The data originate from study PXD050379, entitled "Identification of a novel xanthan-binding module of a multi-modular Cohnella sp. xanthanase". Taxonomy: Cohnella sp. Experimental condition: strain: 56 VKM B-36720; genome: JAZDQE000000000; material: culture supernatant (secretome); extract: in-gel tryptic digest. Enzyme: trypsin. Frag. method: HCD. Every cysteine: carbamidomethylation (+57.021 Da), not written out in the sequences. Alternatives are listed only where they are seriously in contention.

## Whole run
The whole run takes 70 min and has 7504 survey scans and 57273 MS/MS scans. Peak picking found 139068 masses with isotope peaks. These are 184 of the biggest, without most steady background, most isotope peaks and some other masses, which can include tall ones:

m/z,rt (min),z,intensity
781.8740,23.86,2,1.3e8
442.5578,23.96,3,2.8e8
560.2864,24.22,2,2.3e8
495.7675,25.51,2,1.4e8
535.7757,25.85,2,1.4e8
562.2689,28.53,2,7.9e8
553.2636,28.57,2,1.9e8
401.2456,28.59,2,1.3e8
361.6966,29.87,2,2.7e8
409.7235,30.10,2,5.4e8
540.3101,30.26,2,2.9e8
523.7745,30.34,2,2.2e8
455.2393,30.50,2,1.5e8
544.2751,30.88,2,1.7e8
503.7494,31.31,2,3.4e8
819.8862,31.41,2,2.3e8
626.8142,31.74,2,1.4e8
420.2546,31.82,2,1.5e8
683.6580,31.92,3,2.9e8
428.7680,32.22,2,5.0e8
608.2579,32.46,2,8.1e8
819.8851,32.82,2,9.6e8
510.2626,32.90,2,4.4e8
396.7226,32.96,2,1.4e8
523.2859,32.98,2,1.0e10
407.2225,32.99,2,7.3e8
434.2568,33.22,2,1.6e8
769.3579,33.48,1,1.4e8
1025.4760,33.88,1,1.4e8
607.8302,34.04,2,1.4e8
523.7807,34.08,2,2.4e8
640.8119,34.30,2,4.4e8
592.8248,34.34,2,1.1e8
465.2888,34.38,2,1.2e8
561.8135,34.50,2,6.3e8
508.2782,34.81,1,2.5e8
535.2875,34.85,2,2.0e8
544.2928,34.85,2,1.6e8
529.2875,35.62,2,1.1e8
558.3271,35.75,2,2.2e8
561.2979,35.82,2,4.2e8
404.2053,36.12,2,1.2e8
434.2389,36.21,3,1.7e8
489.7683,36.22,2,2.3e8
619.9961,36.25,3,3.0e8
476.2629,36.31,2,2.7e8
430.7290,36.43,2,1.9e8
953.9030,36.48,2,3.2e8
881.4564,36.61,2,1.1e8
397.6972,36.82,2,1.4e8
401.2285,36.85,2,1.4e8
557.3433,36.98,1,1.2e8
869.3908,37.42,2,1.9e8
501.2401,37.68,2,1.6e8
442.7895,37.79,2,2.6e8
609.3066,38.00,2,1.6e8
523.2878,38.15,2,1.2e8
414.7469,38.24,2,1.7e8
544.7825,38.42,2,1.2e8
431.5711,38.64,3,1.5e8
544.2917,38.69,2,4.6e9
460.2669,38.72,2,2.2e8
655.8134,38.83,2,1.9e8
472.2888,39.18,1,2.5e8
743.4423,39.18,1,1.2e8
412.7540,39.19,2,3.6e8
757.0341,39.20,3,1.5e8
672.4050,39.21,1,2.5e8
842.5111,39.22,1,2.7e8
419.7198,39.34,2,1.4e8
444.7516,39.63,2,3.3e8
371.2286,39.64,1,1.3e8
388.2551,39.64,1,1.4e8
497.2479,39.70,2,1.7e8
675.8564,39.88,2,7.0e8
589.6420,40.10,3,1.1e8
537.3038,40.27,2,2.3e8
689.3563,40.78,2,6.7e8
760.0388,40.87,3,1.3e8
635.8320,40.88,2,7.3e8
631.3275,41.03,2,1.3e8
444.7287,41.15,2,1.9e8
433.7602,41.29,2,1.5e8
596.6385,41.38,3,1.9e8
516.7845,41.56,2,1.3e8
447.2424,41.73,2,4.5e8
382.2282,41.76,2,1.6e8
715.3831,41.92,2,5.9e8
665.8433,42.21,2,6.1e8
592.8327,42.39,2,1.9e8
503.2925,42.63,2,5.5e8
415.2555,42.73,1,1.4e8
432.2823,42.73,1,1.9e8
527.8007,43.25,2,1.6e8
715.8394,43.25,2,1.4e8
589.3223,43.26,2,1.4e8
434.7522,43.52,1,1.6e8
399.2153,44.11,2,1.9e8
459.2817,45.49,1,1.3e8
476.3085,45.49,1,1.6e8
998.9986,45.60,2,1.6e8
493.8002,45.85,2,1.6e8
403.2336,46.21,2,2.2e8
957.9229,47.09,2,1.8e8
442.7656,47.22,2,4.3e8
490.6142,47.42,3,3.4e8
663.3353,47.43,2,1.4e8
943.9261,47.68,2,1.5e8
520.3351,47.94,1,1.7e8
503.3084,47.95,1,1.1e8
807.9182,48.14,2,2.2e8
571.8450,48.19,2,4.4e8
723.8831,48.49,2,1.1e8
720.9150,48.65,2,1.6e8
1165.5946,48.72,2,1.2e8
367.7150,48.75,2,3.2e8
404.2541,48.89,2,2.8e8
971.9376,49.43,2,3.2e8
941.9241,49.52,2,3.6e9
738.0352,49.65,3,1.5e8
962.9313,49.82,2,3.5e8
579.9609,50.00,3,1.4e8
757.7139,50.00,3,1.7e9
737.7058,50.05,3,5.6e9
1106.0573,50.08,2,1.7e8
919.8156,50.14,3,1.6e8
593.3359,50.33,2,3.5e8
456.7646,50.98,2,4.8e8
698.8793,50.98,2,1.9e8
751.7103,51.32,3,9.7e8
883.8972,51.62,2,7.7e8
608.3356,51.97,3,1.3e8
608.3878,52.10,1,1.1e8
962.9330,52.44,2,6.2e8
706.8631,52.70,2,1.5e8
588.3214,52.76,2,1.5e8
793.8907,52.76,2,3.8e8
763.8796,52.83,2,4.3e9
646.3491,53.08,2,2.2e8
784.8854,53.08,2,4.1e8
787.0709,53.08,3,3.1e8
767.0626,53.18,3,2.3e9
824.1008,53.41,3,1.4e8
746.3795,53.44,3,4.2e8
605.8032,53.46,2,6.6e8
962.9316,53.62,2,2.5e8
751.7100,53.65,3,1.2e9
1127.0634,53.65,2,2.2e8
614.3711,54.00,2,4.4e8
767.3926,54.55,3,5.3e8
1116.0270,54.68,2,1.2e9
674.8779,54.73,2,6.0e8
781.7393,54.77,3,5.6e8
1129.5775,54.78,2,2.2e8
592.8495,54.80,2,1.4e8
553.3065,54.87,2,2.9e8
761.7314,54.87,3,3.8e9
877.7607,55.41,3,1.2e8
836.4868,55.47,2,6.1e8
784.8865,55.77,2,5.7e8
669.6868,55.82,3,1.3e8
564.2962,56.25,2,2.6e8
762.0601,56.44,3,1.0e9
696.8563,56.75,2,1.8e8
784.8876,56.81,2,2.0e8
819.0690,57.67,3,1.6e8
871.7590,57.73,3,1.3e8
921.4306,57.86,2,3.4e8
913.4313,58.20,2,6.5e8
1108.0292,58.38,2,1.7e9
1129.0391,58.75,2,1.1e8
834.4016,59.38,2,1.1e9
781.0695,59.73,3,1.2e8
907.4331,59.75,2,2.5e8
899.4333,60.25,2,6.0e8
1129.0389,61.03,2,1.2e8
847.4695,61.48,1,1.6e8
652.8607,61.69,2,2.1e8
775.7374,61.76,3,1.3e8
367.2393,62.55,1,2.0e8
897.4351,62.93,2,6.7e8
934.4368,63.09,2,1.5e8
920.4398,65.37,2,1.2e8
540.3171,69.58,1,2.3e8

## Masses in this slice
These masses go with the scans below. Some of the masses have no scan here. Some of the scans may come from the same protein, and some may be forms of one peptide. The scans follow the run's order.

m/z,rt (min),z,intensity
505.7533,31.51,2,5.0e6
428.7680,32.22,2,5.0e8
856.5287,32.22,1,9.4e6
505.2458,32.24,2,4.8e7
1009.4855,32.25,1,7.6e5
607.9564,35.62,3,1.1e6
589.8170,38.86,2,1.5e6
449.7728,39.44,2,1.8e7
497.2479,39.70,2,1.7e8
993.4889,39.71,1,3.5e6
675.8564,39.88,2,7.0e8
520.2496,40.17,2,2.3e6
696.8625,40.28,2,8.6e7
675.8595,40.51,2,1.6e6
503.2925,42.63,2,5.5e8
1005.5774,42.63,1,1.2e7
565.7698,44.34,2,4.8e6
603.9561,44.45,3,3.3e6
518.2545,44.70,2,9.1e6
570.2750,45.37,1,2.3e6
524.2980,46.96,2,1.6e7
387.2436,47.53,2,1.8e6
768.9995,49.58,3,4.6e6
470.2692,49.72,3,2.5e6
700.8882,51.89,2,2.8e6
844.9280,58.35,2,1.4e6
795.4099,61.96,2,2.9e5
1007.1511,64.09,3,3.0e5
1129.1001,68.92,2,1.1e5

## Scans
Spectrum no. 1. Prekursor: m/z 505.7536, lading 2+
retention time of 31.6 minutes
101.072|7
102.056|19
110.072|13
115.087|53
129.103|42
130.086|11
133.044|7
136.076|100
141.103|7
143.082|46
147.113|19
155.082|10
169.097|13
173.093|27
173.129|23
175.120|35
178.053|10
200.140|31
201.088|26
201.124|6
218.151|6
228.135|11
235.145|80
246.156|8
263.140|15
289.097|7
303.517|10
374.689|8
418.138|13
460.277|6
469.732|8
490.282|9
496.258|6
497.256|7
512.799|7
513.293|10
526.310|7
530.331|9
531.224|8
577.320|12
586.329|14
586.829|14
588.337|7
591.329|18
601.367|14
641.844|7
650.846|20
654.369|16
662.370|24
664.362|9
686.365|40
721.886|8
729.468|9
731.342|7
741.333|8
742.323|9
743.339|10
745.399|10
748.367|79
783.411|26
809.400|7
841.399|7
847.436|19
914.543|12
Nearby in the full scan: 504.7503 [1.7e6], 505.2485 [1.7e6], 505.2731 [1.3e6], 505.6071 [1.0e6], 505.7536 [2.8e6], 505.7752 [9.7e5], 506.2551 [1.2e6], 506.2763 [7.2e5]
Putative peptide: AEM(+15.99)ATMIAR selected as M+1
ID confidence: 70%
Alternative assignments: AEM(+15.99)ATMLAR selected as M+1 [15%]; none of these [15%]
The I/L forms fit the peaks equally well.
Protein: S-layer homology domain-containing protein (KB449_35620, A0ABT6TTX3, Cohnella hashimotonis)
What each peak is (first sequence): y1 at 175.120, y2 at 246.156, y4 at 490.282, y5 at 591.329, y6 at 662.370, y7 at 809.400, y8^2 at 469.732, b2 at 201.088, y7-CH4SO at 745.399, a2 at 173.093, Imm-E at 102.056

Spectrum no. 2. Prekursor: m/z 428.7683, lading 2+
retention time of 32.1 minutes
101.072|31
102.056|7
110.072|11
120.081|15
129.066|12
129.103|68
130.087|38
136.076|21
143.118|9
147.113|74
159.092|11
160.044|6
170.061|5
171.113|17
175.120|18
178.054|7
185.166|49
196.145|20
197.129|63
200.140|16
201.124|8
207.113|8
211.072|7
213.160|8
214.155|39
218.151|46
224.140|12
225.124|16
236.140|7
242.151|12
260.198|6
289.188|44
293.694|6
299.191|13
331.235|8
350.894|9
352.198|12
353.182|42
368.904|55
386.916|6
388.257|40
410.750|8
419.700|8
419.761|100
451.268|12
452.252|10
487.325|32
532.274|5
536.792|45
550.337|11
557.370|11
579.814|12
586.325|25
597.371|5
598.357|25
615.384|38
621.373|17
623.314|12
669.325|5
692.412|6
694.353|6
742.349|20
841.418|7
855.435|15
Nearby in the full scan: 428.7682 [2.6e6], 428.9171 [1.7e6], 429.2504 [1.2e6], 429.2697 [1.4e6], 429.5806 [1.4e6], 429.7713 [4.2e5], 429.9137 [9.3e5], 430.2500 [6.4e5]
Putative peptide: QIQVVAAK
ID confidence: 99%
Alternative assignments: nothing close
Protein: S-layer homology domain-containing protein (KB449_35620, A0ABT6TTX3, Cohnella hashimotonis)
What each peak is: y1 at 147.113, y2 at 218.151, y3 at 289.188, y4 at 388.257, y5 at 487.325, y6 at 615.384, b2 at 242.151, y1-H2O at 129.103, y1-NH3 at 130.087, y2-H2O at 200.140, y2-NH3 at 201.124, y6-NH3 at 598.357, b2-H2O at 224.140, b2-NH3 at 225.124, b3-H2O at 352.198, b3-NH3 at 353.182, b4-H2O at 451.268, b4-NH3 at 452.252, b5-H2O at 550.337, b6-H2O at 621.373, b7-H2O at 692.412, a1 at 101.072, a2 at 214.155, precursor-H2O^2 at 419.761, internal VA-CO at 143.118, internal VA at 171.113

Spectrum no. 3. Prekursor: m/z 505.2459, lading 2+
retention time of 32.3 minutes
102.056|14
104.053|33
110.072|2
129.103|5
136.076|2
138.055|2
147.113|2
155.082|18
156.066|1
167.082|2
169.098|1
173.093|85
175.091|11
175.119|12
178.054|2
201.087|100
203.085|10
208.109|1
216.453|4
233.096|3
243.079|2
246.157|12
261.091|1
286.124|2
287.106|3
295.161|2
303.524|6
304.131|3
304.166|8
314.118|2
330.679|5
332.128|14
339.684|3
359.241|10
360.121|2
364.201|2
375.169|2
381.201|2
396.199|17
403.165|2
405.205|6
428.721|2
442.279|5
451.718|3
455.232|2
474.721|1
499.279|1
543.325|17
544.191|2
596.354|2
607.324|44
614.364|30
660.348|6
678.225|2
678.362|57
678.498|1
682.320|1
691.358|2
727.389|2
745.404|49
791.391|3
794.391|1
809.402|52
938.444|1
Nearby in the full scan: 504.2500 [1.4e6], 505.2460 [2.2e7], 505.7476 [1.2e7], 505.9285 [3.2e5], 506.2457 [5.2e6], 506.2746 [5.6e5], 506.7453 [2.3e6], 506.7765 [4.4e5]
Putative peptide: AEMATM(+15.99)IAR
ID confidence: 98%
Alternative assignments: nothing close
Protein: S-layer homology domain-containing protein (KB449_35620, A0ABT6TTX3, Cohnella hashimotonis)
What each peak is: y1 at 175.119, y2 at 246.157, y3 at 359.241, y5 at 607.324, y5^2 at 304.166, y6 at 678.362, y6^2 at 339.684, y7 at 809.402, y7^2 at 405.205, y8 at 938.444, b2 at 201.087, b3 at 332.128, b4 at 403.165, y4-CH4SO at 442.279, y5-CH4SO at 543.325, y5-H2O^2 at 295.161, y6-CH4SO at 614.364, y6-H2O at 660.348, y6-H2O^2 at 330.679, y7-CH4SO at 745.404, y7-H2O at 791.391, y7-H2O^2 at 396.199, b3-H2O at 314.118, a2 at 173.093, a3 at 304.131, a4 at 375.169, internal MA-CO at 175.091, internal MA at 203.085, internal EM-CO at 233.096, internal EM-H2O at 243.079, internal EM at 261.091, Imm-E at 102.056, Imm-M at 104.053

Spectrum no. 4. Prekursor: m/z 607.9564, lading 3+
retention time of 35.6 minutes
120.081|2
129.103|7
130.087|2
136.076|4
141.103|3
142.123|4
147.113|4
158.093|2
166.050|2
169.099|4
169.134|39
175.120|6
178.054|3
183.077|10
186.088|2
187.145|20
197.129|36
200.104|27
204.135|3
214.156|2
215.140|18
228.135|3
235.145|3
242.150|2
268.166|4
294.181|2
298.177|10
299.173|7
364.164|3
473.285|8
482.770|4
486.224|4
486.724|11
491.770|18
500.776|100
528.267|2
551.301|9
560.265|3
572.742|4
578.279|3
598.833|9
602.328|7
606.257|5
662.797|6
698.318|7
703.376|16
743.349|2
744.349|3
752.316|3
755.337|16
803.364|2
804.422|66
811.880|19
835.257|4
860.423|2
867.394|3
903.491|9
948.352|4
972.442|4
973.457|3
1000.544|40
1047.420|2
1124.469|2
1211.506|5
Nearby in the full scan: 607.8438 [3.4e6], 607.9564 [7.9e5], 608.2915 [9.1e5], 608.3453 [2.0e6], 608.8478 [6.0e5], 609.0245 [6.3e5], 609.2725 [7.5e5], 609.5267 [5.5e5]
Putative peptide: AQINALSDEKECVCGK
ID confidence: 99%
Alternative assignments: nothing close
Protein: Zinc ribbon domain-containing protein (KB449_33610, A0ABT6TVE1, Cohnella hashimotonis)
What each peak is: y1 at 147.113, y2 at 204.135, y3 at 364.164, y6 at 752.316, y9 at 1124.469, y10 at 1211.506, y10^2 at 606.257, y11^2 at 662.797, y12^2 at 698.318, y13^2 at 755.337, y14^2 at 811.880, b2 at 200.104, y1-H2O at 129.103, y1-NH3 at 130.087, y14-NH3^2 at 803.364, y15-NH3^2 at 867.394, b2-NH3 at 183.077

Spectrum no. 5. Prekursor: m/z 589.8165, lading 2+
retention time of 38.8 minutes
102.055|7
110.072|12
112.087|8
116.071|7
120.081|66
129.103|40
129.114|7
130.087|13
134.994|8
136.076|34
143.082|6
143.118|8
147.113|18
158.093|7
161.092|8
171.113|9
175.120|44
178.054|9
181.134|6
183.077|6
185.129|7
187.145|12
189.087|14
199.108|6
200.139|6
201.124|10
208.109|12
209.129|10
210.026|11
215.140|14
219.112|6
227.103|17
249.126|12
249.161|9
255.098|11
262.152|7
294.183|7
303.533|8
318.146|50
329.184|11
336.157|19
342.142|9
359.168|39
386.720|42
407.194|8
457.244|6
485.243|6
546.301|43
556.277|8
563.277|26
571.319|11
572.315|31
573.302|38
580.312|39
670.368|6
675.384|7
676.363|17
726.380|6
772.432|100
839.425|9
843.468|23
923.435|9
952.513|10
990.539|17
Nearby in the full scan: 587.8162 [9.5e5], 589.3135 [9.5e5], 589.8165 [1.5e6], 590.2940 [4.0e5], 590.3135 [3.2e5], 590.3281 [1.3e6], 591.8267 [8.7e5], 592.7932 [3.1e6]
Putative peptide: STFAPNATITR
ID confidence: 99%
Alternative assignments: nothing close
Protein: S-layer homology domain-containing protein (KB449_35620, A0ABT6TTX3, Cohnella hashimotonis)
What each peak is: y1 at 175.120, y6 at 675.384, y7 at 772.432, y7^2 at 386.720, y8 at 843.468, y9 at 990.539, y10^2 at 546.301, b2 at 189.087, b3 at 336.157, b4 at 407.194, y1-NH3 at 158.093, y6-H2O^2 at 329.184, b3-H2O at 318.146, a2 at 161.092, internal TI-CO at 187.145, internal TI at 215.140, internal FA at 219.112, internal TF at 249.126, Imm-R-NH3 at 112.087, Imm-F at 120.081, Imm-R at 129.114

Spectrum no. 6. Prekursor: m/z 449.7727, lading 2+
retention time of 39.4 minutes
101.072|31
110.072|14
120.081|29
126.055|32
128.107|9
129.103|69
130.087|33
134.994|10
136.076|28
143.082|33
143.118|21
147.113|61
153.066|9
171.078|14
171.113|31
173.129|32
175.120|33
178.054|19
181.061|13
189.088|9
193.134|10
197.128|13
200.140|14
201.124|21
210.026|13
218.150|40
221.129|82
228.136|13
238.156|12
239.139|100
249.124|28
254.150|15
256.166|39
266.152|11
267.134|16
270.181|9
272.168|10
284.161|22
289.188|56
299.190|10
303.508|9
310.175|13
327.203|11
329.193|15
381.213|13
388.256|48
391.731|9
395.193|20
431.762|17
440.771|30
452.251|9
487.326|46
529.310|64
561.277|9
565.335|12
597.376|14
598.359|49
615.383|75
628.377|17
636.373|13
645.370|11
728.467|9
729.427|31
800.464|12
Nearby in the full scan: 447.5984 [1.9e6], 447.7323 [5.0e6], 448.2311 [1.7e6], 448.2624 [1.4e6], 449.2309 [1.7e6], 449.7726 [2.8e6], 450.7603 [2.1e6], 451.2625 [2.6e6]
Relative to scan 2, the neutral mass is about 42.01 Da heavier. The peaks in common include that scan's y1, y2, y3, y4, y5 and y6. Moved by the same mass: scan 2's b2 to 284.161.
Putative peptide: (+42.01)-QIQVVAAK
ID confidence: 85%
Alternative assignments: none of these [15%]
Protein: S-layer homology domain-containing protein (KB449_35620, A0ABT6TTX3, Cohnella hashimotonis)
What each peak is: y1 at 147.113, y2 at 218.150, y3 at 289.188, y4 at 388.256, y5 at 487.326, y6 at 615.383, y7 at 728.467, b1 at 171.078, b2 at 284.161, y1-H2O at 129.103, y1-NH3 at 130.087, y2-H2O at 200.140, y2-NH3 at 201.124, y6-NH3 at 598.359, b2-H2O at 266.152, b2-NH3 at 267.134, b3-NH3 at 395.193, a1 at 143.082, a2 at 256.166, precursor-H2O^2 at 440.771, internal VVA at 270.181, internal QVV at 327.203, Imm-Q at 101.072

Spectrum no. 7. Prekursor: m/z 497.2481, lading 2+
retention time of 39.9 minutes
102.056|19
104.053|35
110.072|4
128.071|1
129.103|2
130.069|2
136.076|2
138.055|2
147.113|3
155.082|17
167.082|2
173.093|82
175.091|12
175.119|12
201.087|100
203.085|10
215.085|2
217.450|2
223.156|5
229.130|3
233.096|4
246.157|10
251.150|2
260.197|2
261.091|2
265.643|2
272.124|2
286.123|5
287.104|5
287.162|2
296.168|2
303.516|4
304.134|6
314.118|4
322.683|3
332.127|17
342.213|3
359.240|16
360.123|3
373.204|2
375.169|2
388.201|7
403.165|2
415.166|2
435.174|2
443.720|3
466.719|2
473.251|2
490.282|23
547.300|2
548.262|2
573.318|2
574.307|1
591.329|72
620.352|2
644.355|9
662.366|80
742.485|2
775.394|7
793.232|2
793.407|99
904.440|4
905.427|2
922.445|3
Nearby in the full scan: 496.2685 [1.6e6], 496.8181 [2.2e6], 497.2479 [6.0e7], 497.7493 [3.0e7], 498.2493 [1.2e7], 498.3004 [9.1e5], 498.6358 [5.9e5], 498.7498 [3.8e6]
Relative to scan 3, the neutral mass is about 16.00 Da lighter. Recurring here: scan 3's b2, b3, b4, y1, y2 and y3. Moved by the same mass, divided by the ion's charge: that scan's y5 to 591.329, y5^2 to 296.168, y6 to 662.366, y7 to 793.407, y8 to 922.445.
Putative peptide: AEMATMIAR
ID confidence: 98%
Alternative assignments: nothing close
Protein: S-layer homology domain-containing protein (KB449_35620, A0ABT6TTX3, Cohnella hashimotonis)
What each peak is: y1 at 175.119, y2 at 246.157, y3 at 359.240, y4 at 490.282, y5 at 591.329, y5^2 at 296.168, y6 at 662.366, y7 at 793.407, y8 at 922.445, b2 at 201.087, b3 at 332.127, b4 at 403.165, y2-NH3 at 229.130, y3-NH3 at 342.213, y4-NH3 at 473.251, y5-H2O at 573.318, y5-NH3 at 574.307, y5-H2O^2 at 287.162, y6-H2O at 644.355, y6-H2O^2 at 322.683, y7-H2O at 775.394, y7-H2O^2 at 388.201, y8-H2O at 904.440, y8-NH3 at 905.427, b3-H2O at 314.118, a2 at 173.093, a3 at 304.134, a4 at 375.169, internal MA-CO at 175.091, internal MA at 203.085, internal TM-H2O at 215.085, internal TM at 233.096, internal EM at 261.091, internal MATM at 435.174, Imm-E at 102.056, Imm-M at 104.053

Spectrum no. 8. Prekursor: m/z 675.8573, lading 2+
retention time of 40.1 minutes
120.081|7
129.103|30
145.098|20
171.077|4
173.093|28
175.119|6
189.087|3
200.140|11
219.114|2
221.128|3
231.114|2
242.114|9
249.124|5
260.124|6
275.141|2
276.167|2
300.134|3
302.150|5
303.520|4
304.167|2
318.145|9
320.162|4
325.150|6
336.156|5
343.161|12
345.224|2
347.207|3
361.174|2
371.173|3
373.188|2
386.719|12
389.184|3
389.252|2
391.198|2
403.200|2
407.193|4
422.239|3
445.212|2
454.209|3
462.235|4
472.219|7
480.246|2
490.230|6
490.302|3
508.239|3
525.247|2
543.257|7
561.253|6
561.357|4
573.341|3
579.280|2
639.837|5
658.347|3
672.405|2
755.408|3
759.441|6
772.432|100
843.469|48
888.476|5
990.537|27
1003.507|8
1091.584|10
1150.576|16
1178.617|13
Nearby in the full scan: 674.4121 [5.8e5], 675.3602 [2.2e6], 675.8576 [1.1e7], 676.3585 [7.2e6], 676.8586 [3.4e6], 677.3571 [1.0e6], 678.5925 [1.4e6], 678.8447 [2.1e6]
Relative to scan 5, the neutral mass is about 172.08 Da heavier. The peaks in common include scan 5's y1, y7, y7^2, y8 and y9. Shifted by that mass: scan 5's b2 to 361.174 (b4 here), b3 to 508.239 (b5 here), b4 to 579.280 (b6 here).
Putative peptide: TASTFAPNATITR
ID confidence: 99%
Alternative assignments: nothing close
Protein: S-layer homology domain-containing protein (KB449_35620, A0ABT6TTX3, Cohnella hashimotonis)
What each peak is: y1 at 175.119, y2 at 276.167, y3 at 389.252, y4 at 490.302, y7 at 772.432, y7^2 at 386.719, y8 at 843.469, y8^2 at 422.239, y9 at 990.537, y10 at 1091.584, y11 at 1178.617, b2 at 173.093, b3 at 260.124, b4 at 361.174, b5 at 508.239, b6 at 579.280, y6-NH3 at 658.347, y7-NH3 at 755.408, b3-H2O at 242.114, b4-H2O at 343.161, b5-H2O at 490.230, a2 at 145.098, a5 at 480.246, internal ST-H2O at 171.077, internal ST at 189.087, internal FA at 219.114, internal TF-CO at 221.128, internal TF-H2O at 231.114, internal TF at 249.124, internal TFA-H2O at 302.150, internal STF-H2O at 318.145, internal TFA at 320.162, internal STF at 336.156, internal ASTF at 407.193, Imm-F at 120.081

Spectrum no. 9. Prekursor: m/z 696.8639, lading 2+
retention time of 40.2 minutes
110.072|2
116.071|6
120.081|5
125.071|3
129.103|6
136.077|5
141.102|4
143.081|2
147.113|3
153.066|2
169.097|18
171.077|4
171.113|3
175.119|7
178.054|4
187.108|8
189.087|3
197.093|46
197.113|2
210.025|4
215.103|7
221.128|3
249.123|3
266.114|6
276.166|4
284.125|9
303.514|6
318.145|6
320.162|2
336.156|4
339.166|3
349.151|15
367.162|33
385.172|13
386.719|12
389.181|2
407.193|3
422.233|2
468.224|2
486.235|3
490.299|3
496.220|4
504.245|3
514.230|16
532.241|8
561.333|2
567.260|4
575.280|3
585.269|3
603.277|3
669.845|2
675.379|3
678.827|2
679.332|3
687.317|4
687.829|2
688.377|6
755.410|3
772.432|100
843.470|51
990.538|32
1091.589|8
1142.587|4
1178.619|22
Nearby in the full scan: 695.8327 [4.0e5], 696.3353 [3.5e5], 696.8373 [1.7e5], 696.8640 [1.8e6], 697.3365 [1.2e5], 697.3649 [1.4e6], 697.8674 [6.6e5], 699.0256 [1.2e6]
Against scan 8, the neutral mass is about 42.01 Da heavier. The peaks in common include that scan's y2, y4, y7, y7^2, y8, y9, y10 and y11. Shifted by that mass: scan 8's b2 to 215.103.
Putative peptide: (+42.01)-TASTFAPNATITR
ID confidence: 90%
Alternative assignments: nothing close
Protein: S-layer homology domain-containing protein (KB449_35620, A0ABT6TTX3, Cohnella hashimotonis)
What each peak is: y1 at 175.119, y2 at 276.166, y4 at 490.299, y5 at 561.333, y6 at 675.379, y7 at 772.432, y7^2 at 386.719, y8 at 843.470, y9 at 990.538, y10 at 1091.589, y11 at 1178.619, b2 at 215.103, y7-NH3 at 755.410, b2-H2O at 197.093, b3-H2O at 284.125, b4-H2O at 385.172, b5-H2O at 532.241, b6-H2O at 603.277, a1 at 116.071, a2 at 187.108, internal AP-CO at 141.102, internal AP at 169.097, internal ST-H2O at 171.077, internal ST at 189.087, internal TF-CO at 221.128, internal TF at 249.123, internal STF-H2O at 318.145, internal TFA at 320.162, internal STF at 336.156, internal ASTF at 407.193, Imm-F at 120.081

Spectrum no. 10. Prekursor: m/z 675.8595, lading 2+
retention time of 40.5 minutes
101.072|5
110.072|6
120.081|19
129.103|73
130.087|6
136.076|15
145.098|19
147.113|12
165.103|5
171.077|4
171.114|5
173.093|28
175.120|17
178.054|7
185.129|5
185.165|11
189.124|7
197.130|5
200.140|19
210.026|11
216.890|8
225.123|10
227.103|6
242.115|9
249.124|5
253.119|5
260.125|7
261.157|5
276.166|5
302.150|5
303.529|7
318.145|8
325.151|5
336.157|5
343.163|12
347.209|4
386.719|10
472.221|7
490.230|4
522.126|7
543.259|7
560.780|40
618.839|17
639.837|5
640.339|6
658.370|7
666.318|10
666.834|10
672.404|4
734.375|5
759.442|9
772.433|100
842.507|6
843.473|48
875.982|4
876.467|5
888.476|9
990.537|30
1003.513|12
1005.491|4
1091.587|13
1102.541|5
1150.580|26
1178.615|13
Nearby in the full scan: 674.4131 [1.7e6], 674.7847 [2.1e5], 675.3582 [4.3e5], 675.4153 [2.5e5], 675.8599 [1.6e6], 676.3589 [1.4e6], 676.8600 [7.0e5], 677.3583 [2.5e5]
The same precursor as scan 8 and at about the same time. Recurring here: that scan's y1, y2, y7, y7^2, y8, y9, y10 and y11.
Putative peptide: TASTFAPNATITR
ID confidence: 99%
Alternative assignments: nothing close
Protein: S-layer homology domain-containing protein (KB449_35620, A0ABT6TTX3, Cohnella hashimotonis)
What each peak is: y1 at 175.120, y2 at 276.166, y7 at 772.433, y7^2 at 386.719, y8 at 843.473, y9 at 990.537, y10 at 1091.587, y11 at 1178.615, b2 at 173.093, b3 at 260.125, b3-H2O at 242.115, b4-H2O at 343.163, b5-H2O at 490.230, a2 at 145.098, internal TF at 249.124, internal STF-H2O at 318.145, internal STF at 336.157, Imm-F at 120.081

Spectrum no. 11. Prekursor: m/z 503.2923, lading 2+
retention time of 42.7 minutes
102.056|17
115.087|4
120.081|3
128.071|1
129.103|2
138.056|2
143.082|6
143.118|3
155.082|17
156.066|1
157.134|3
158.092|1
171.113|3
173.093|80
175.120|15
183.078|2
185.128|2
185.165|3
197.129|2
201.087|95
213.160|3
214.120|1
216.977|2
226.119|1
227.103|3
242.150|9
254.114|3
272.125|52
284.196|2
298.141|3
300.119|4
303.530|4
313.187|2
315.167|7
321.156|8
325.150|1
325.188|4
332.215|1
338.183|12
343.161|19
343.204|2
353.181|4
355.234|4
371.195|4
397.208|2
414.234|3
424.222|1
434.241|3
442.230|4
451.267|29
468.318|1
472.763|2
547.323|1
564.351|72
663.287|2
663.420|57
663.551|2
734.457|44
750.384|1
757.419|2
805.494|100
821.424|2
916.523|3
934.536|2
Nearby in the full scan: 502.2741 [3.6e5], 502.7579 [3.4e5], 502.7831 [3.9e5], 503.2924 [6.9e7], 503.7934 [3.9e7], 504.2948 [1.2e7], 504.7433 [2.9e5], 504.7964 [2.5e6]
Putative peptide: AEAAVIIYR
ID confidence: 98%
Alternative assignments: nothing close
Protein: S-layer homology domain-containing protein (KB449_35620, A0ABT6TTX3, Cohnella hashimotonis)
What each peak is: y1 at 175.120, y2 at 338.183, y3 at 451.267, y4 at 564.351, y5 at 663.420, y5^2 at 332.215, y6 at 734.457, y7 at 805.494, y8 at 934.536, b2 at 201.087, b3 at 272.125, b4 at 343.161, b5 at 442.230, y1-NH3 at 158.092, y2-NH3 at 321.156, y3-NH3 at 434.241, y4-NH3 at 547.323, y8-H2O at 916.523, b2-H2O at 183.078, b3-H2O at 254.114, b4-H2O at 325.150, b5-H2O at 424.222, a2 at 173.093, a4 at 315.167, a5 at 414.234, internal AA-CO at 115.087, internal AA at 143.082, internal AV-CO at 143.118, internal AV at 171.113, internal VI-CO at 185.165, internal VI at 213.160, internal AAV at 242.150, internal AVI at 284.196, internal AAVI at 355.234, internal EAAV at 371.195, Imm-E at 102.056

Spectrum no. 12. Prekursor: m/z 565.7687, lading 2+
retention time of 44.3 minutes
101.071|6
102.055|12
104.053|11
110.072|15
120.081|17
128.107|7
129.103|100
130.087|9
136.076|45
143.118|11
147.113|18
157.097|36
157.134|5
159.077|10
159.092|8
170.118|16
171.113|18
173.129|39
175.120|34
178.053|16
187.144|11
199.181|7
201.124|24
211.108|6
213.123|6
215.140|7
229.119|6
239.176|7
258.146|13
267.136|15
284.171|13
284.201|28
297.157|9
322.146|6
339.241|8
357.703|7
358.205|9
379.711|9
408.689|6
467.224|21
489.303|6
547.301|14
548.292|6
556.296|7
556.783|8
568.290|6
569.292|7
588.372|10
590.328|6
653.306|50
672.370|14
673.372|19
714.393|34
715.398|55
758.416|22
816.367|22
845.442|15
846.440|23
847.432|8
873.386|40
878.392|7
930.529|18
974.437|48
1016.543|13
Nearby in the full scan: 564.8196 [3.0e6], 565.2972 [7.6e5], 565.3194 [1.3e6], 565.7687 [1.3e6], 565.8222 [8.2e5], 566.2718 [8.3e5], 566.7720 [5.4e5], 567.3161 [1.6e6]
Putative peptide: GVTGYWYER
ID confidence: 99%
Alternative assignments: nothing close
Protein: Glycoside hydrolase family 88 protein (KB449_03975, A0ABT6TC01, Cohnella hashimotonis)
What each peak is: y1 at 175.120, y3 at 467.224, y4 at 653.306, y5 at 816.367, y5^2 at 408.689, y6 at 873.386, y7 at 974.437, b2 at 157.097, b3 at 258.146, b4-H2O at 297.157, a2 at 129.103, Imm-E at 102.055, Imm-Y at 136.076, Imm-W at 159.092

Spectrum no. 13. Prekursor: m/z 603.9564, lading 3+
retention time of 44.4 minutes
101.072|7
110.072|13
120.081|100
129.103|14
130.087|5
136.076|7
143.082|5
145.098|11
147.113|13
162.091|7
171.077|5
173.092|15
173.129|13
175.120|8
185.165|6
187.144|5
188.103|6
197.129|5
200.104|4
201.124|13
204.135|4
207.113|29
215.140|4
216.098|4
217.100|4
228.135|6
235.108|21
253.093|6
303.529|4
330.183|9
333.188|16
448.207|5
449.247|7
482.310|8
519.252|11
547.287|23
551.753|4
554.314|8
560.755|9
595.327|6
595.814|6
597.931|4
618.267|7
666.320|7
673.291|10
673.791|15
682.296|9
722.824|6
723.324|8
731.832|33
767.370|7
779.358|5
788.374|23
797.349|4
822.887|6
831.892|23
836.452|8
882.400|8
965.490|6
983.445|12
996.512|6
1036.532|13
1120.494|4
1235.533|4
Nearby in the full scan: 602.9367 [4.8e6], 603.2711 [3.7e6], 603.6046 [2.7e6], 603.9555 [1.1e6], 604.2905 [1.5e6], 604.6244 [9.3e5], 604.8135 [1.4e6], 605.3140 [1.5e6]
Putative peptide: no peptide assigned

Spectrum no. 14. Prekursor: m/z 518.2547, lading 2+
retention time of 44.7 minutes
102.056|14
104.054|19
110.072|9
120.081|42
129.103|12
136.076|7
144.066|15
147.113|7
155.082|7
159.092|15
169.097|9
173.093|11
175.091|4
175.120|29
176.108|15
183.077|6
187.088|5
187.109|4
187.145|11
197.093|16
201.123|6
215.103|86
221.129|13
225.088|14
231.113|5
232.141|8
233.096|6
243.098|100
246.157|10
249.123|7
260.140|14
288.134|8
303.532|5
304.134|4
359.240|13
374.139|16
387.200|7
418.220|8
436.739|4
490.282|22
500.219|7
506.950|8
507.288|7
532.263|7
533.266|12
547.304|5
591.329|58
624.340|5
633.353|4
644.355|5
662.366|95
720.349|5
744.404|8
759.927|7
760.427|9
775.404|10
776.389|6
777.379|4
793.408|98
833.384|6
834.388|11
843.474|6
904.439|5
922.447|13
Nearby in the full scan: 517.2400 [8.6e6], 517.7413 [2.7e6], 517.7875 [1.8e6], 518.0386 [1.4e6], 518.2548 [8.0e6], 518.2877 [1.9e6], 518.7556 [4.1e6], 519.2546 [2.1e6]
Compared with scan 7, the neutral mass is about 42.01 Da heavier. Shared peaks include scan 7's y1, y2, y3, y4, y5, y6, y7 and y8. Shifted by that mass: scan 7's b2 to 243.098, b3 to 374.139.
Putative peptide: (+42.01)-AEMATMIAR
ID confidence: 70%
Alternative assignments: (+42.01)-AEMATMLAR [15%]
The I/L forms fit the peaks equally well.
Protein: S-layer homology domain-containing protein (KB449_35620, A0ABT6TTX3, Cohnella hashimotonis)
What each peak is (first sequence): y1 at 175.120, y2 at 246.157, y3 at 359.240, y4 at 490.282, y5 at 591.329, y6 at 662.366, y7 at 793.408, y8 at 922.447, b2 at 243.098, b3 at 374.139, y6-H2O at 644.355, y7-H2O at 775.404, y8-H2O at 904.439, b2-H2O at 225.088, a2 at 215.103, internal AT-H2O at 155.082, internal AT at 173.093, internal TM at 233.096, internal MAT at 304.134, Imm-E at 102.056, Imm-M at 104.054

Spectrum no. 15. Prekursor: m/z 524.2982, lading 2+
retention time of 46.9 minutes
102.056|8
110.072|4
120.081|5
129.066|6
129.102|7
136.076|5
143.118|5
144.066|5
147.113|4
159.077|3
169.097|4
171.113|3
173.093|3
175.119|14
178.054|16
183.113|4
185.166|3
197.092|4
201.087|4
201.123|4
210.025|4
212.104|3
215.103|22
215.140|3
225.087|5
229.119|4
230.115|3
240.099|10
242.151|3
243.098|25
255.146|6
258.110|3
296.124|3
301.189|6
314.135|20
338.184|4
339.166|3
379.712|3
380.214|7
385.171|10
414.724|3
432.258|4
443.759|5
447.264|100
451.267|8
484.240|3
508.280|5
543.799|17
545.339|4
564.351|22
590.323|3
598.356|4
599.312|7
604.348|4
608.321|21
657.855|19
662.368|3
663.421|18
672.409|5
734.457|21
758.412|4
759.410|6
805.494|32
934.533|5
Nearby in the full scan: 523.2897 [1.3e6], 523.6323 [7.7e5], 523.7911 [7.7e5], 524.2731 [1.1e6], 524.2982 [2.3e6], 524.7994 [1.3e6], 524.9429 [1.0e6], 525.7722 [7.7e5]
Relative to scan 11, this peptide measures about 42.01 Da heavier. The peaks in common include that scan's y1, y2, y3, y4, y5, y6, y7 and y8. Moved by the same mass: that scan's b2 to 243.098, b3 to 314.135, b4 to 385.171, b5 to 484.240.
Putative peptide: (+42.01)-AEAAVIIYR
ID confidence: 70%
Alternative assignments: (+42.01)-AEAAVLLYR [15%]
The I/L forms fit the peaks equally well.
Protein: S-layer homology domain-containing protein (KB449_35620, A0ABT6TTX3, Cohnella hashimotonis)
What each peak is (first sequence): y1 at 175.119, y2 at 338.184, y3 at 451.267, y4 at 564.351, y5 at 663.421, y6 at 734.457, y7 at 805.494, y8 at 934.533, b2 at 243.098, b3 at 314.135, b4 at 385.171, b5 at 484.240, b2-H2O at 225.087, b3-H2O at 296.124, a2 at 215.103, internal AAV at 242.151, Imm-E at 102.056, Imm-Y at 136.076

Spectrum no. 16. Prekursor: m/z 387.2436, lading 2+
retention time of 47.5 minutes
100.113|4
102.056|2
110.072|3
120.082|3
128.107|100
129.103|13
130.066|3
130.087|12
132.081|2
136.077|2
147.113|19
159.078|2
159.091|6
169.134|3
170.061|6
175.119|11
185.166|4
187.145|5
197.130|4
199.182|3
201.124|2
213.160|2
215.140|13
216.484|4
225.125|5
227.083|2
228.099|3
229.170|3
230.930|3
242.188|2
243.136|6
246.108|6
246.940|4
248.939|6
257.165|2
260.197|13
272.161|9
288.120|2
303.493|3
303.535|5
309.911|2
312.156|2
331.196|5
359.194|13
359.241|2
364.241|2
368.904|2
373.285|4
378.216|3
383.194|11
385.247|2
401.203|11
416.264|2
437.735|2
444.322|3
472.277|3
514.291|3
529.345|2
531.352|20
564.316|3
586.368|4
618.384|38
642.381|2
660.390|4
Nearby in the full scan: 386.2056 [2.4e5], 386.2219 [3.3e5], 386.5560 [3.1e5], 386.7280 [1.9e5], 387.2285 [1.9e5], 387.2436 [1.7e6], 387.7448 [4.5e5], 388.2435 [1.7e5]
Putative peptide: IESALIK
ID confidence: 95%
Alternative assignments: nothing close
Protein: a variant or close relative of S-layer homology domain-containing protein (KB449_35620, A0ABT6TTX3, Cohnella hashimotonis)
What each peak is: y1 at 147.113, y2 at 260.197, y3 at 373.285, y4 at 444.322, y5 at 531.352, y6 at 660.390, b2 at 243.136, b4 at 401.203, b5 at 514.291, y1-H2O at 129.103, y1-NH3 at 130.087, y2-H2O at 242.188, y6-H2O at 642.381, b2-H2O at 225.125, b3-H2O at 312.156, b4-H2O at 383.194, a2 at 215.140, internal SAL at 272.161, internal ESA at 288.120, internal SALI at 385.247, Imm-E at 102.056

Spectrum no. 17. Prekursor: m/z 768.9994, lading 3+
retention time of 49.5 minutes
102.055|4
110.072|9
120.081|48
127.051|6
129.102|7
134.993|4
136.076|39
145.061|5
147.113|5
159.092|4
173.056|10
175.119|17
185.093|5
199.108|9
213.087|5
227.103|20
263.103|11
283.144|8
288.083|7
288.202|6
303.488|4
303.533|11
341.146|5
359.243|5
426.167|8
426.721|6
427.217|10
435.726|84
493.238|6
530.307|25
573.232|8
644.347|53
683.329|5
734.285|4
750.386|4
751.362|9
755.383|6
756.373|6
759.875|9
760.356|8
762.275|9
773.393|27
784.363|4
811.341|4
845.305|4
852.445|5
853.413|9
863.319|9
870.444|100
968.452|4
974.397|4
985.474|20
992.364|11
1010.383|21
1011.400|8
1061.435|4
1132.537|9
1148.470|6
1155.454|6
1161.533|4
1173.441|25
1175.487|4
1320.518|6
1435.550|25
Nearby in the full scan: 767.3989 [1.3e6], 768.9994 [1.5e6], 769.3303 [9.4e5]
Putative peptide: GDDSSYHTFYFDPENGNAIR
ID confidence: 99%
Alternative assignments: nothing close
Protein: Glycoside hydrolase family 88 protein (KB449_03975, A0ABT6TC01, Cohnella hashimotonis)
What each peak is: y1 at 175.119, y2 at 288.202, y3 at 359.243, y5 at 530.307, y6 at 644.347, y7 at 773.393, y8 at 870.444, y8^2 at 435.726, y9 at 985.474, y9^2 at 493.238, y10 at 1132.537, b2 at 173.056, b3 at 288.083, b7 at 762.275, b8 at 863.319, b9 at 1010.383, b10 at 1173.441, b11 at 1320.518, b12 at 1435.550, y7-H2O at 755.383, y7-NH3 at 756.373, y8-H2O at 852.445, y8-NH3 at 853.413, y8-H2O^2 at 426.721, y8-NH3^2 at 427.217, y9-NH3 at 968.452, b8-H2O at 845.305, b9-H2O at 992.364, b10-H2O at 1155.454, a2 at 145.061, internal DP-CO at 185.093, internal PE-CO at 199.108, internal DP at 213.087, internal PE at 227.103, internal FD at 263.103, internal PEN at 341.146, internal YFD at 426.167, internal FYFD at 573.232, Imm-E at 102.055, Imm-H at 110.072, Imm-F at 120.081, Imm-Y at 136.076

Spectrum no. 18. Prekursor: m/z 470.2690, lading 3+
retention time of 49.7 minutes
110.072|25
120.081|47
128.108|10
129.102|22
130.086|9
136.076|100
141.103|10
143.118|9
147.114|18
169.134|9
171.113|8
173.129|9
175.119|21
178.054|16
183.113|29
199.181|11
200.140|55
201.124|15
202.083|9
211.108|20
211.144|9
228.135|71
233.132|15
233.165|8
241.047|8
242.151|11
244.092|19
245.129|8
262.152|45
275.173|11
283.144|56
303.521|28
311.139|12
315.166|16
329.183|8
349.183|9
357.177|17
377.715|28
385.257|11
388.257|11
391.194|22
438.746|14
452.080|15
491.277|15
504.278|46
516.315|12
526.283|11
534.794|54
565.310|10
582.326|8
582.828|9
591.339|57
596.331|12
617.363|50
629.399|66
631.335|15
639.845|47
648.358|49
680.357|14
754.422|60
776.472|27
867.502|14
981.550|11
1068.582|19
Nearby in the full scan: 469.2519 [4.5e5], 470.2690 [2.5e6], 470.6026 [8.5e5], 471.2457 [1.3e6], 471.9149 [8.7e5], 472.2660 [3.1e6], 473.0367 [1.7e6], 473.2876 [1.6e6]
Putative peptide: INLSNLHIIESR
ID confidence: 99%
Alternative assignments: nothing close
Protein: Prephenate dehydrogenase (KB449_11045, A0ABT6TGR9, Cohnella hashimotonis)
What each peak is: y1 at 175.119, y2 at 262.152, y3 at 391.194, y4 at 504.278, y5 at 617.363, y6 at 754.422, y6^2 at 377.715, y7 at 867.502, y8 at 981.550, y8^2 at 491.277, y9 at 1068.582, y9^2 at 534.794, y10^2 at 591.339, y11^2 at 648.358, b2 at 228.135, y9-NH3^2 at 526.283, y10-H2O^2 at 582.326, y10-NH3^2 at 582.828, y11-NH3^2 at 639.845, b2-NH3 at 211.108, a2 at 200.140, internal LS-CO at 173.129, internal LS-H2O at 183.113, internal LS at 201.124, internal SN at 202.083, internal NLS at 315.166, Imm-H at 110.072

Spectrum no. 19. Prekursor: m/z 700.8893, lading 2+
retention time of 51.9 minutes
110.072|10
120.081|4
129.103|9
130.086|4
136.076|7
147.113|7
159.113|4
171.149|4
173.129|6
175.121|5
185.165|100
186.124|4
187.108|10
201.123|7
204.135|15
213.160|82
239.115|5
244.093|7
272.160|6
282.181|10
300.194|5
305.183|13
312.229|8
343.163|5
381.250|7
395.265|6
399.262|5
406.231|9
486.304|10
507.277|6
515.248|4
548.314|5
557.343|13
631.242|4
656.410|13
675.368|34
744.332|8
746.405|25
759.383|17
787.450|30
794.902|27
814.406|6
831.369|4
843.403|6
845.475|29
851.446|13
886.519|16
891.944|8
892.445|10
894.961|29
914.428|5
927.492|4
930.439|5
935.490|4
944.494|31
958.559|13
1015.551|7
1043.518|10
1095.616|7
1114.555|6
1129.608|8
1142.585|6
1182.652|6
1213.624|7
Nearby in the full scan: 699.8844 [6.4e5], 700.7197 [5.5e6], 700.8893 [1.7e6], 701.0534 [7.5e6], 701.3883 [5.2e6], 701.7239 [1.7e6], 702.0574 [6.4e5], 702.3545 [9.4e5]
Putative peptide: TGINEVMVAPLTR
ID confidence: 90%
Alternative assignments: nothing close
Protein: Transporter (KB449_26690, A0ABT6TP24, Cohnella hashimotonis)
What each peak is: y1 at 175.121, y4 at 486.304, y5 at 557.343, y6 at 656.410, y7 at 787.450, y8 at 886.519, y9 at 1015.551, y10 at 1129.608, b3 at 272.160, b5 at 515.248

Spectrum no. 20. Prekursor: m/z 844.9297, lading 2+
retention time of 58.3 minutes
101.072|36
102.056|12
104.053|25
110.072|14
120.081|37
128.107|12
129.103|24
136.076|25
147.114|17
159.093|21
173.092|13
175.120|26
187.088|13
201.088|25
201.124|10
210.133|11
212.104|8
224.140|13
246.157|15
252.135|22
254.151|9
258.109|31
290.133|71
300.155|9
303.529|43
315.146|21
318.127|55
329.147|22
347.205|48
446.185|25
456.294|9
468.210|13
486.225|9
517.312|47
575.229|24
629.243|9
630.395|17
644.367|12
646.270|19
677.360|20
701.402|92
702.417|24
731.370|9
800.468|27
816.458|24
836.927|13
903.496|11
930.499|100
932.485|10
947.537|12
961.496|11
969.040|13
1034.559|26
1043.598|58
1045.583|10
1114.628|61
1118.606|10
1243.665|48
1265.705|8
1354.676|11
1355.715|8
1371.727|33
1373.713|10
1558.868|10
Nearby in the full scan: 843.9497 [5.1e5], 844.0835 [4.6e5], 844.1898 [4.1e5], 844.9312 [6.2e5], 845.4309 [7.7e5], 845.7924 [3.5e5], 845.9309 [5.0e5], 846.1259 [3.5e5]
Putative peptide: MWQQ(+0.98)AINDALGITAR
ID confidence: 99%
Alternative assignments: nothing close
Protein: Glycoside hydrolase family 88 protein (KB449_03975, A0ABT6TC01, Cohnella hashimotonis)
What each peak is: y1 at 175.120, y2 at 246.157, y3 at 347.205, y5 at 517.312, y6 at 630.395, y8 at 816.458, y9 at 930.499, y10 at 1043.598, y11 at 1114.628, y12 at 1243.665, y13 at 1371.727, b2 at 318.127, b3 at 446.185, b4 at 575.229, b5 at 646.270, y13-H2O^2 at 677.360, b5-NH3 at 629.243, a2 at 290.133, internal TA at 173.092, internal Q(+0.98)A at 201.088, internal QQ(+0.98) at 258.109, internal DAL at 300.155, internal WQ at 315.146, internal QQ(+0.98)A at 329.147, Imm-Q at 101.072, Imm-M at 104.053, Imm-W at 159.093

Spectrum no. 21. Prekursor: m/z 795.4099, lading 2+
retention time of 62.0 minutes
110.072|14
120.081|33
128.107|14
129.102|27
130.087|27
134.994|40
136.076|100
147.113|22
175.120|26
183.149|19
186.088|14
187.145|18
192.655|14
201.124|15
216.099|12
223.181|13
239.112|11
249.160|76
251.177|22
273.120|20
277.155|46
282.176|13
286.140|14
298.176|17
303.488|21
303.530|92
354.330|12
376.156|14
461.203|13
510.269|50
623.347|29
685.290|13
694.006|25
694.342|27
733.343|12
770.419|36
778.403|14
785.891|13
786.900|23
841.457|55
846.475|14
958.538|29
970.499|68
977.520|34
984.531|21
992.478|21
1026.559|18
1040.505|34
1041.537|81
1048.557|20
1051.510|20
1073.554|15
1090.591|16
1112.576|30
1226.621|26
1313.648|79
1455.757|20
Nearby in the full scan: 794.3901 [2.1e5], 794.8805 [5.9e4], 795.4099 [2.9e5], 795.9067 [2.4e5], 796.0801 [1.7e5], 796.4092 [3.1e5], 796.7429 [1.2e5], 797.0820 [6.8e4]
Putative peptide: YLSNAAEAFISTFR
ID confidence: 90%
Alternative assignments: nothing close
Protein: DNA-binding transcriptional LysR family regulator (DFP98_133101, A0A3D9IAL5, Cohnella phaseoli)
What each peak is: y1 at 175.120, y4 at 510.269, y5 at 623.347, y6 at 770.419, y7 at 841.457, y8 at 970.499, y9 at 1041.537, y10 at 1112.576, y11 at 1226.621, y12 at 1313.648, b2 at 277.155, b4-NH3 at 461.203, a2 at 249.160, internal NA at 186.088, internal LS at 201.124, internal SNA at 273.120, Imm-F at 120.081, Imm-Y at 136.076

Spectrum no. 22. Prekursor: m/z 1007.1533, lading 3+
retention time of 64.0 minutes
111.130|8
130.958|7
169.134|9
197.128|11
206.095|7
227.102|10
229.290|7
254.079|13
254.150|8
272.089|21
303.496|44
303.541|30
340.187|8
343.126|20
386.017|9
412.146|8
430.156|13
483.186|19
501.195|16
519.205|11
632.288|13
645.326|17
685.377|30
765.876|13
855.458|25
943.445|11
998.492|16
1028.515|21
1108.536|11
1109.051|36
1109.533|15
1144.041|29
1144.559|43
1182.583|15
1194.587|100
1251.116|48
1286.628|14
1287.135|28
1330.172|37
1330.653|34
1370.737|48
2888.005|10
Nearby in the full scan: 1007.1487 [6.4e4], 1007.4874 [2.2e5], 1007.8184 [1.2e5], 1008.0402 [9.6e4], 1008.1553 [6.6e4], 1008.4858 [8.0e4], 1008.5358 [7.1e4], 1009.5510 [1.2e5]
Putative peptide: DSSASAITACGLLEIASQLDESDPERQR
ID confidence: 90%
Alternative assignments: nothing close
Protein: Glycoside hydrolase family 88 protein (KB449_03975, A0ABT6TC01, Cohnella hashimotonis)
What each peak is: y5 at 685.377, y13^2 at 765.876, y18^2 at 1028.515, y19^2 at 1108.536, y20^2 at 1144.041, y21^2 at 1194.587, y22^2 at 1251.116, y23^2 at 1286.628, y24^2 at 1330.172, b6 at 519.205, b7 at 632.288, b3-H2O at 272.089, b4-H2O at 343.126, b5-H2O at 430.156, b6-H2O at 501.195, internal PE at 227.102, y23^2 M+1 at 1287.135

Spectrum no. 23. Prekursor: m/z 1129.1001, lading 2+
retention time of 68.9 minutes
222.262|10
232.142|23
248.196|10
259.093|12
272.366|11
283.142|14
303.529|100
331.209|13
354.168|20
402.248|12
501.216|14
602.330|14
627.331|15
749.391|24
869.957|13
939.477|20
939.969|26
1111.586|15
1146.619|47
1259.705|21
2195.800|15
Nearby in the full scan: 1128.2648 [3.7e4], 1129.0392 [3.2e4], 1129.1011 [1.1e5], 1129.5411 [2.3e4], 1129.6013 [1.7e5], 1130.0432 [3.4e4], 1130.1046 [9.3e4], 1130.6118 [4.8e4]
Putative peptide: EIEEIQQQIGQLVFEAAVGR
ID confidence: 90%
Alternative assignments: nothing close
Protein: Zinc ribbon domain-containing protein (KB449_33610, A0ABT6TVE1, Cohnella hashimotonis)
What each peak is: y2 at 232.142, y3 at 331.209, y4 at 402.248, y6 at 602.330, y7 at 749.391, y11 at 1146.619, y12 at 1259.705, b4 at 501.216, b3-H2O at 354.168, internal EE at 259.093

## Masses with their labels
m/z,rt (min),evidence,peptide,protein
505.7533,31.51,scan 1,AEM(+15.99)ATMIAR selected as M+1 (I or L uncertain),S-layer homology domain-containing protein (A0ABT6TTX3)
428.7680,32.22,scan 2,QIQVVAAK,S-layer homology domain-containing protein (A0ABT6TTX3)
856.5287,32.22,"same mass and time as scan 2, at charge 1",QIQVVAAK,S-layer homology domain-containing protein (A0ABT6TTX3)
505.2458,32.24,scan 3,AEMATM(+15.99)IAR,S-layer homology domain-containing protein (A0ABT6TTX3)
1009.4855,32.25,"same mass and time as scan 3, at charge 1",AEMATM(+15.99)IAR,S-layer homology domain-containing protein (A0ABT6TTX3)
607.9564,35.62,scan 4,AQINALSDEKECVCGK,Zinc ribbon domain-containing protein (A0ABT6TVE1)
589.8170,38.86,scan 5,STFAPNATITR,S-layer homology domain-containing protein (A0ABT6TTX3)
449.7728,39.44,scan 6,(+42.01)-QIQVVAAK,S-layer homology domain-containing protein (A0ABT6TTX3)
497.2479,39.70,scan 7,AEMATMIAR,S-layer homology domain-containing protein (A0ABT6TTX3)
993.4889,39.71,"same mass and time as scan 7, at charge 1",AEMATMIAR,S-layer homology domain-containing protein (A0ABT6TTX3)
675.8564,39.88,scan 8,TASTFAPNATITR,S-layer homology domain-containing protein (A0ABT6TTX3)
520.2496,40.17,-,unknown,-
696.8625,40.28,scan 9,(+42.01)-TASTFAPNATITR,S-layer homology domain-containing protein (A0ABT6TTX3)
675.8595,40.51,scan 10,TASTFAPNATITR,S-layer homology domain-containing protein (A0ABT6TTX3)
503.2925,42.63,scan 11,AEAAVIIYR,S-layer homology domain-containing protein (A0ABT6TTX3)
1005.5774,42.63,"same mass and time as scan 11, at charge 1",AEAAVIIYR,S-layer homology domain-containing protein (A0ABT6TTX3)
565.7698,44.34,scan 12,GVTGYWYER,Glycoside hydrolase family 88 protein (A0ABT6TC01)
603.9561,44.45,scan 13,unknown,-
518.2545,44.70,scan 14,(+42.01)-AEMATMIAR (I or L uncertain),S-layer homology domain-containing protein (A0ABT6TTX3)
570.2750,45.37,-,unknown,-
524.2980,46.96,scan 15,(+42.01)-AEAAVIIYR (I or L uncertain),S-layer homology domain-containing protein (A0ABT6TTX3)
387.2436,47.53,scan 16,IESALIK,a variant or close relative of S-layer homology domain-containing protein (A0ABT6TTX3)
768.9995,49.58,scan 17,GDDSSYHTFYFDPENGNAIR,Glycoside hydrolase family 88 protein (A0ABT6TC01)
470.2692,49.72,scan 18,INLSNLHIIESR,Prephenate dehydrogenase (A0ABT6TGR9)
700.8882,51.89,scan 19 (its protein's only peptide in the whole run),TGINEVMVAPLTR,Transporter (A0ABT6TP24) (rests on one peptide)
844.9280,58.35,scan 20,MWQQ(+0.98)AINDALGITAR,Glycoside hydrolase family 88 protein (A0ABT6TC01)
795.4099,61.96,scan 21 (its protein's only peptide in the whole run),YLSNAAEAFISTFR,DNA-binding transcriptional LysR family regulator (A0A3D9IAL5) (rests on one peptide)
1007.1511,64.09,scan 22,DSSASAITACGLLEIASQLDESDPERQR,Glycoside hydrolase family 88 protein (A0ABT6TC01)
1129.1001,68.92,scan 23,EIEEIQQQIGQLVFEAAVGR,Zinc ribbon domain-containing protein (A0ABT6TVE1)

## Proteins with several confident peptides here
- Scans 1, 2, 3, 5, 6, 7, 8, 9, 10, 11, 14, 15 and 16: 6 peptides of S-layer homology domain-containing protein (KB449_35620, A0ABT6TTX3, Cohnella hashimotonis) or of its close relatives.
- Scans 4 and 23: 2 peptides of Zinc ribbon domain-containing protein (KB449_33610, A0ABT6TVE1, Cohnella hashimotonis). These scans cover residues 37-56 and 84-99 of its 121 residues.
- Scans 12, 17, 20 and 22: 4 peptides of Glycoside hydrolase family 88 protein (KB449_03975, A0ABT6TC01, Cohnella hashimotonis). These scans cover residues 1-15, 187-206, 278-305 and 367-375 of its 377 residues.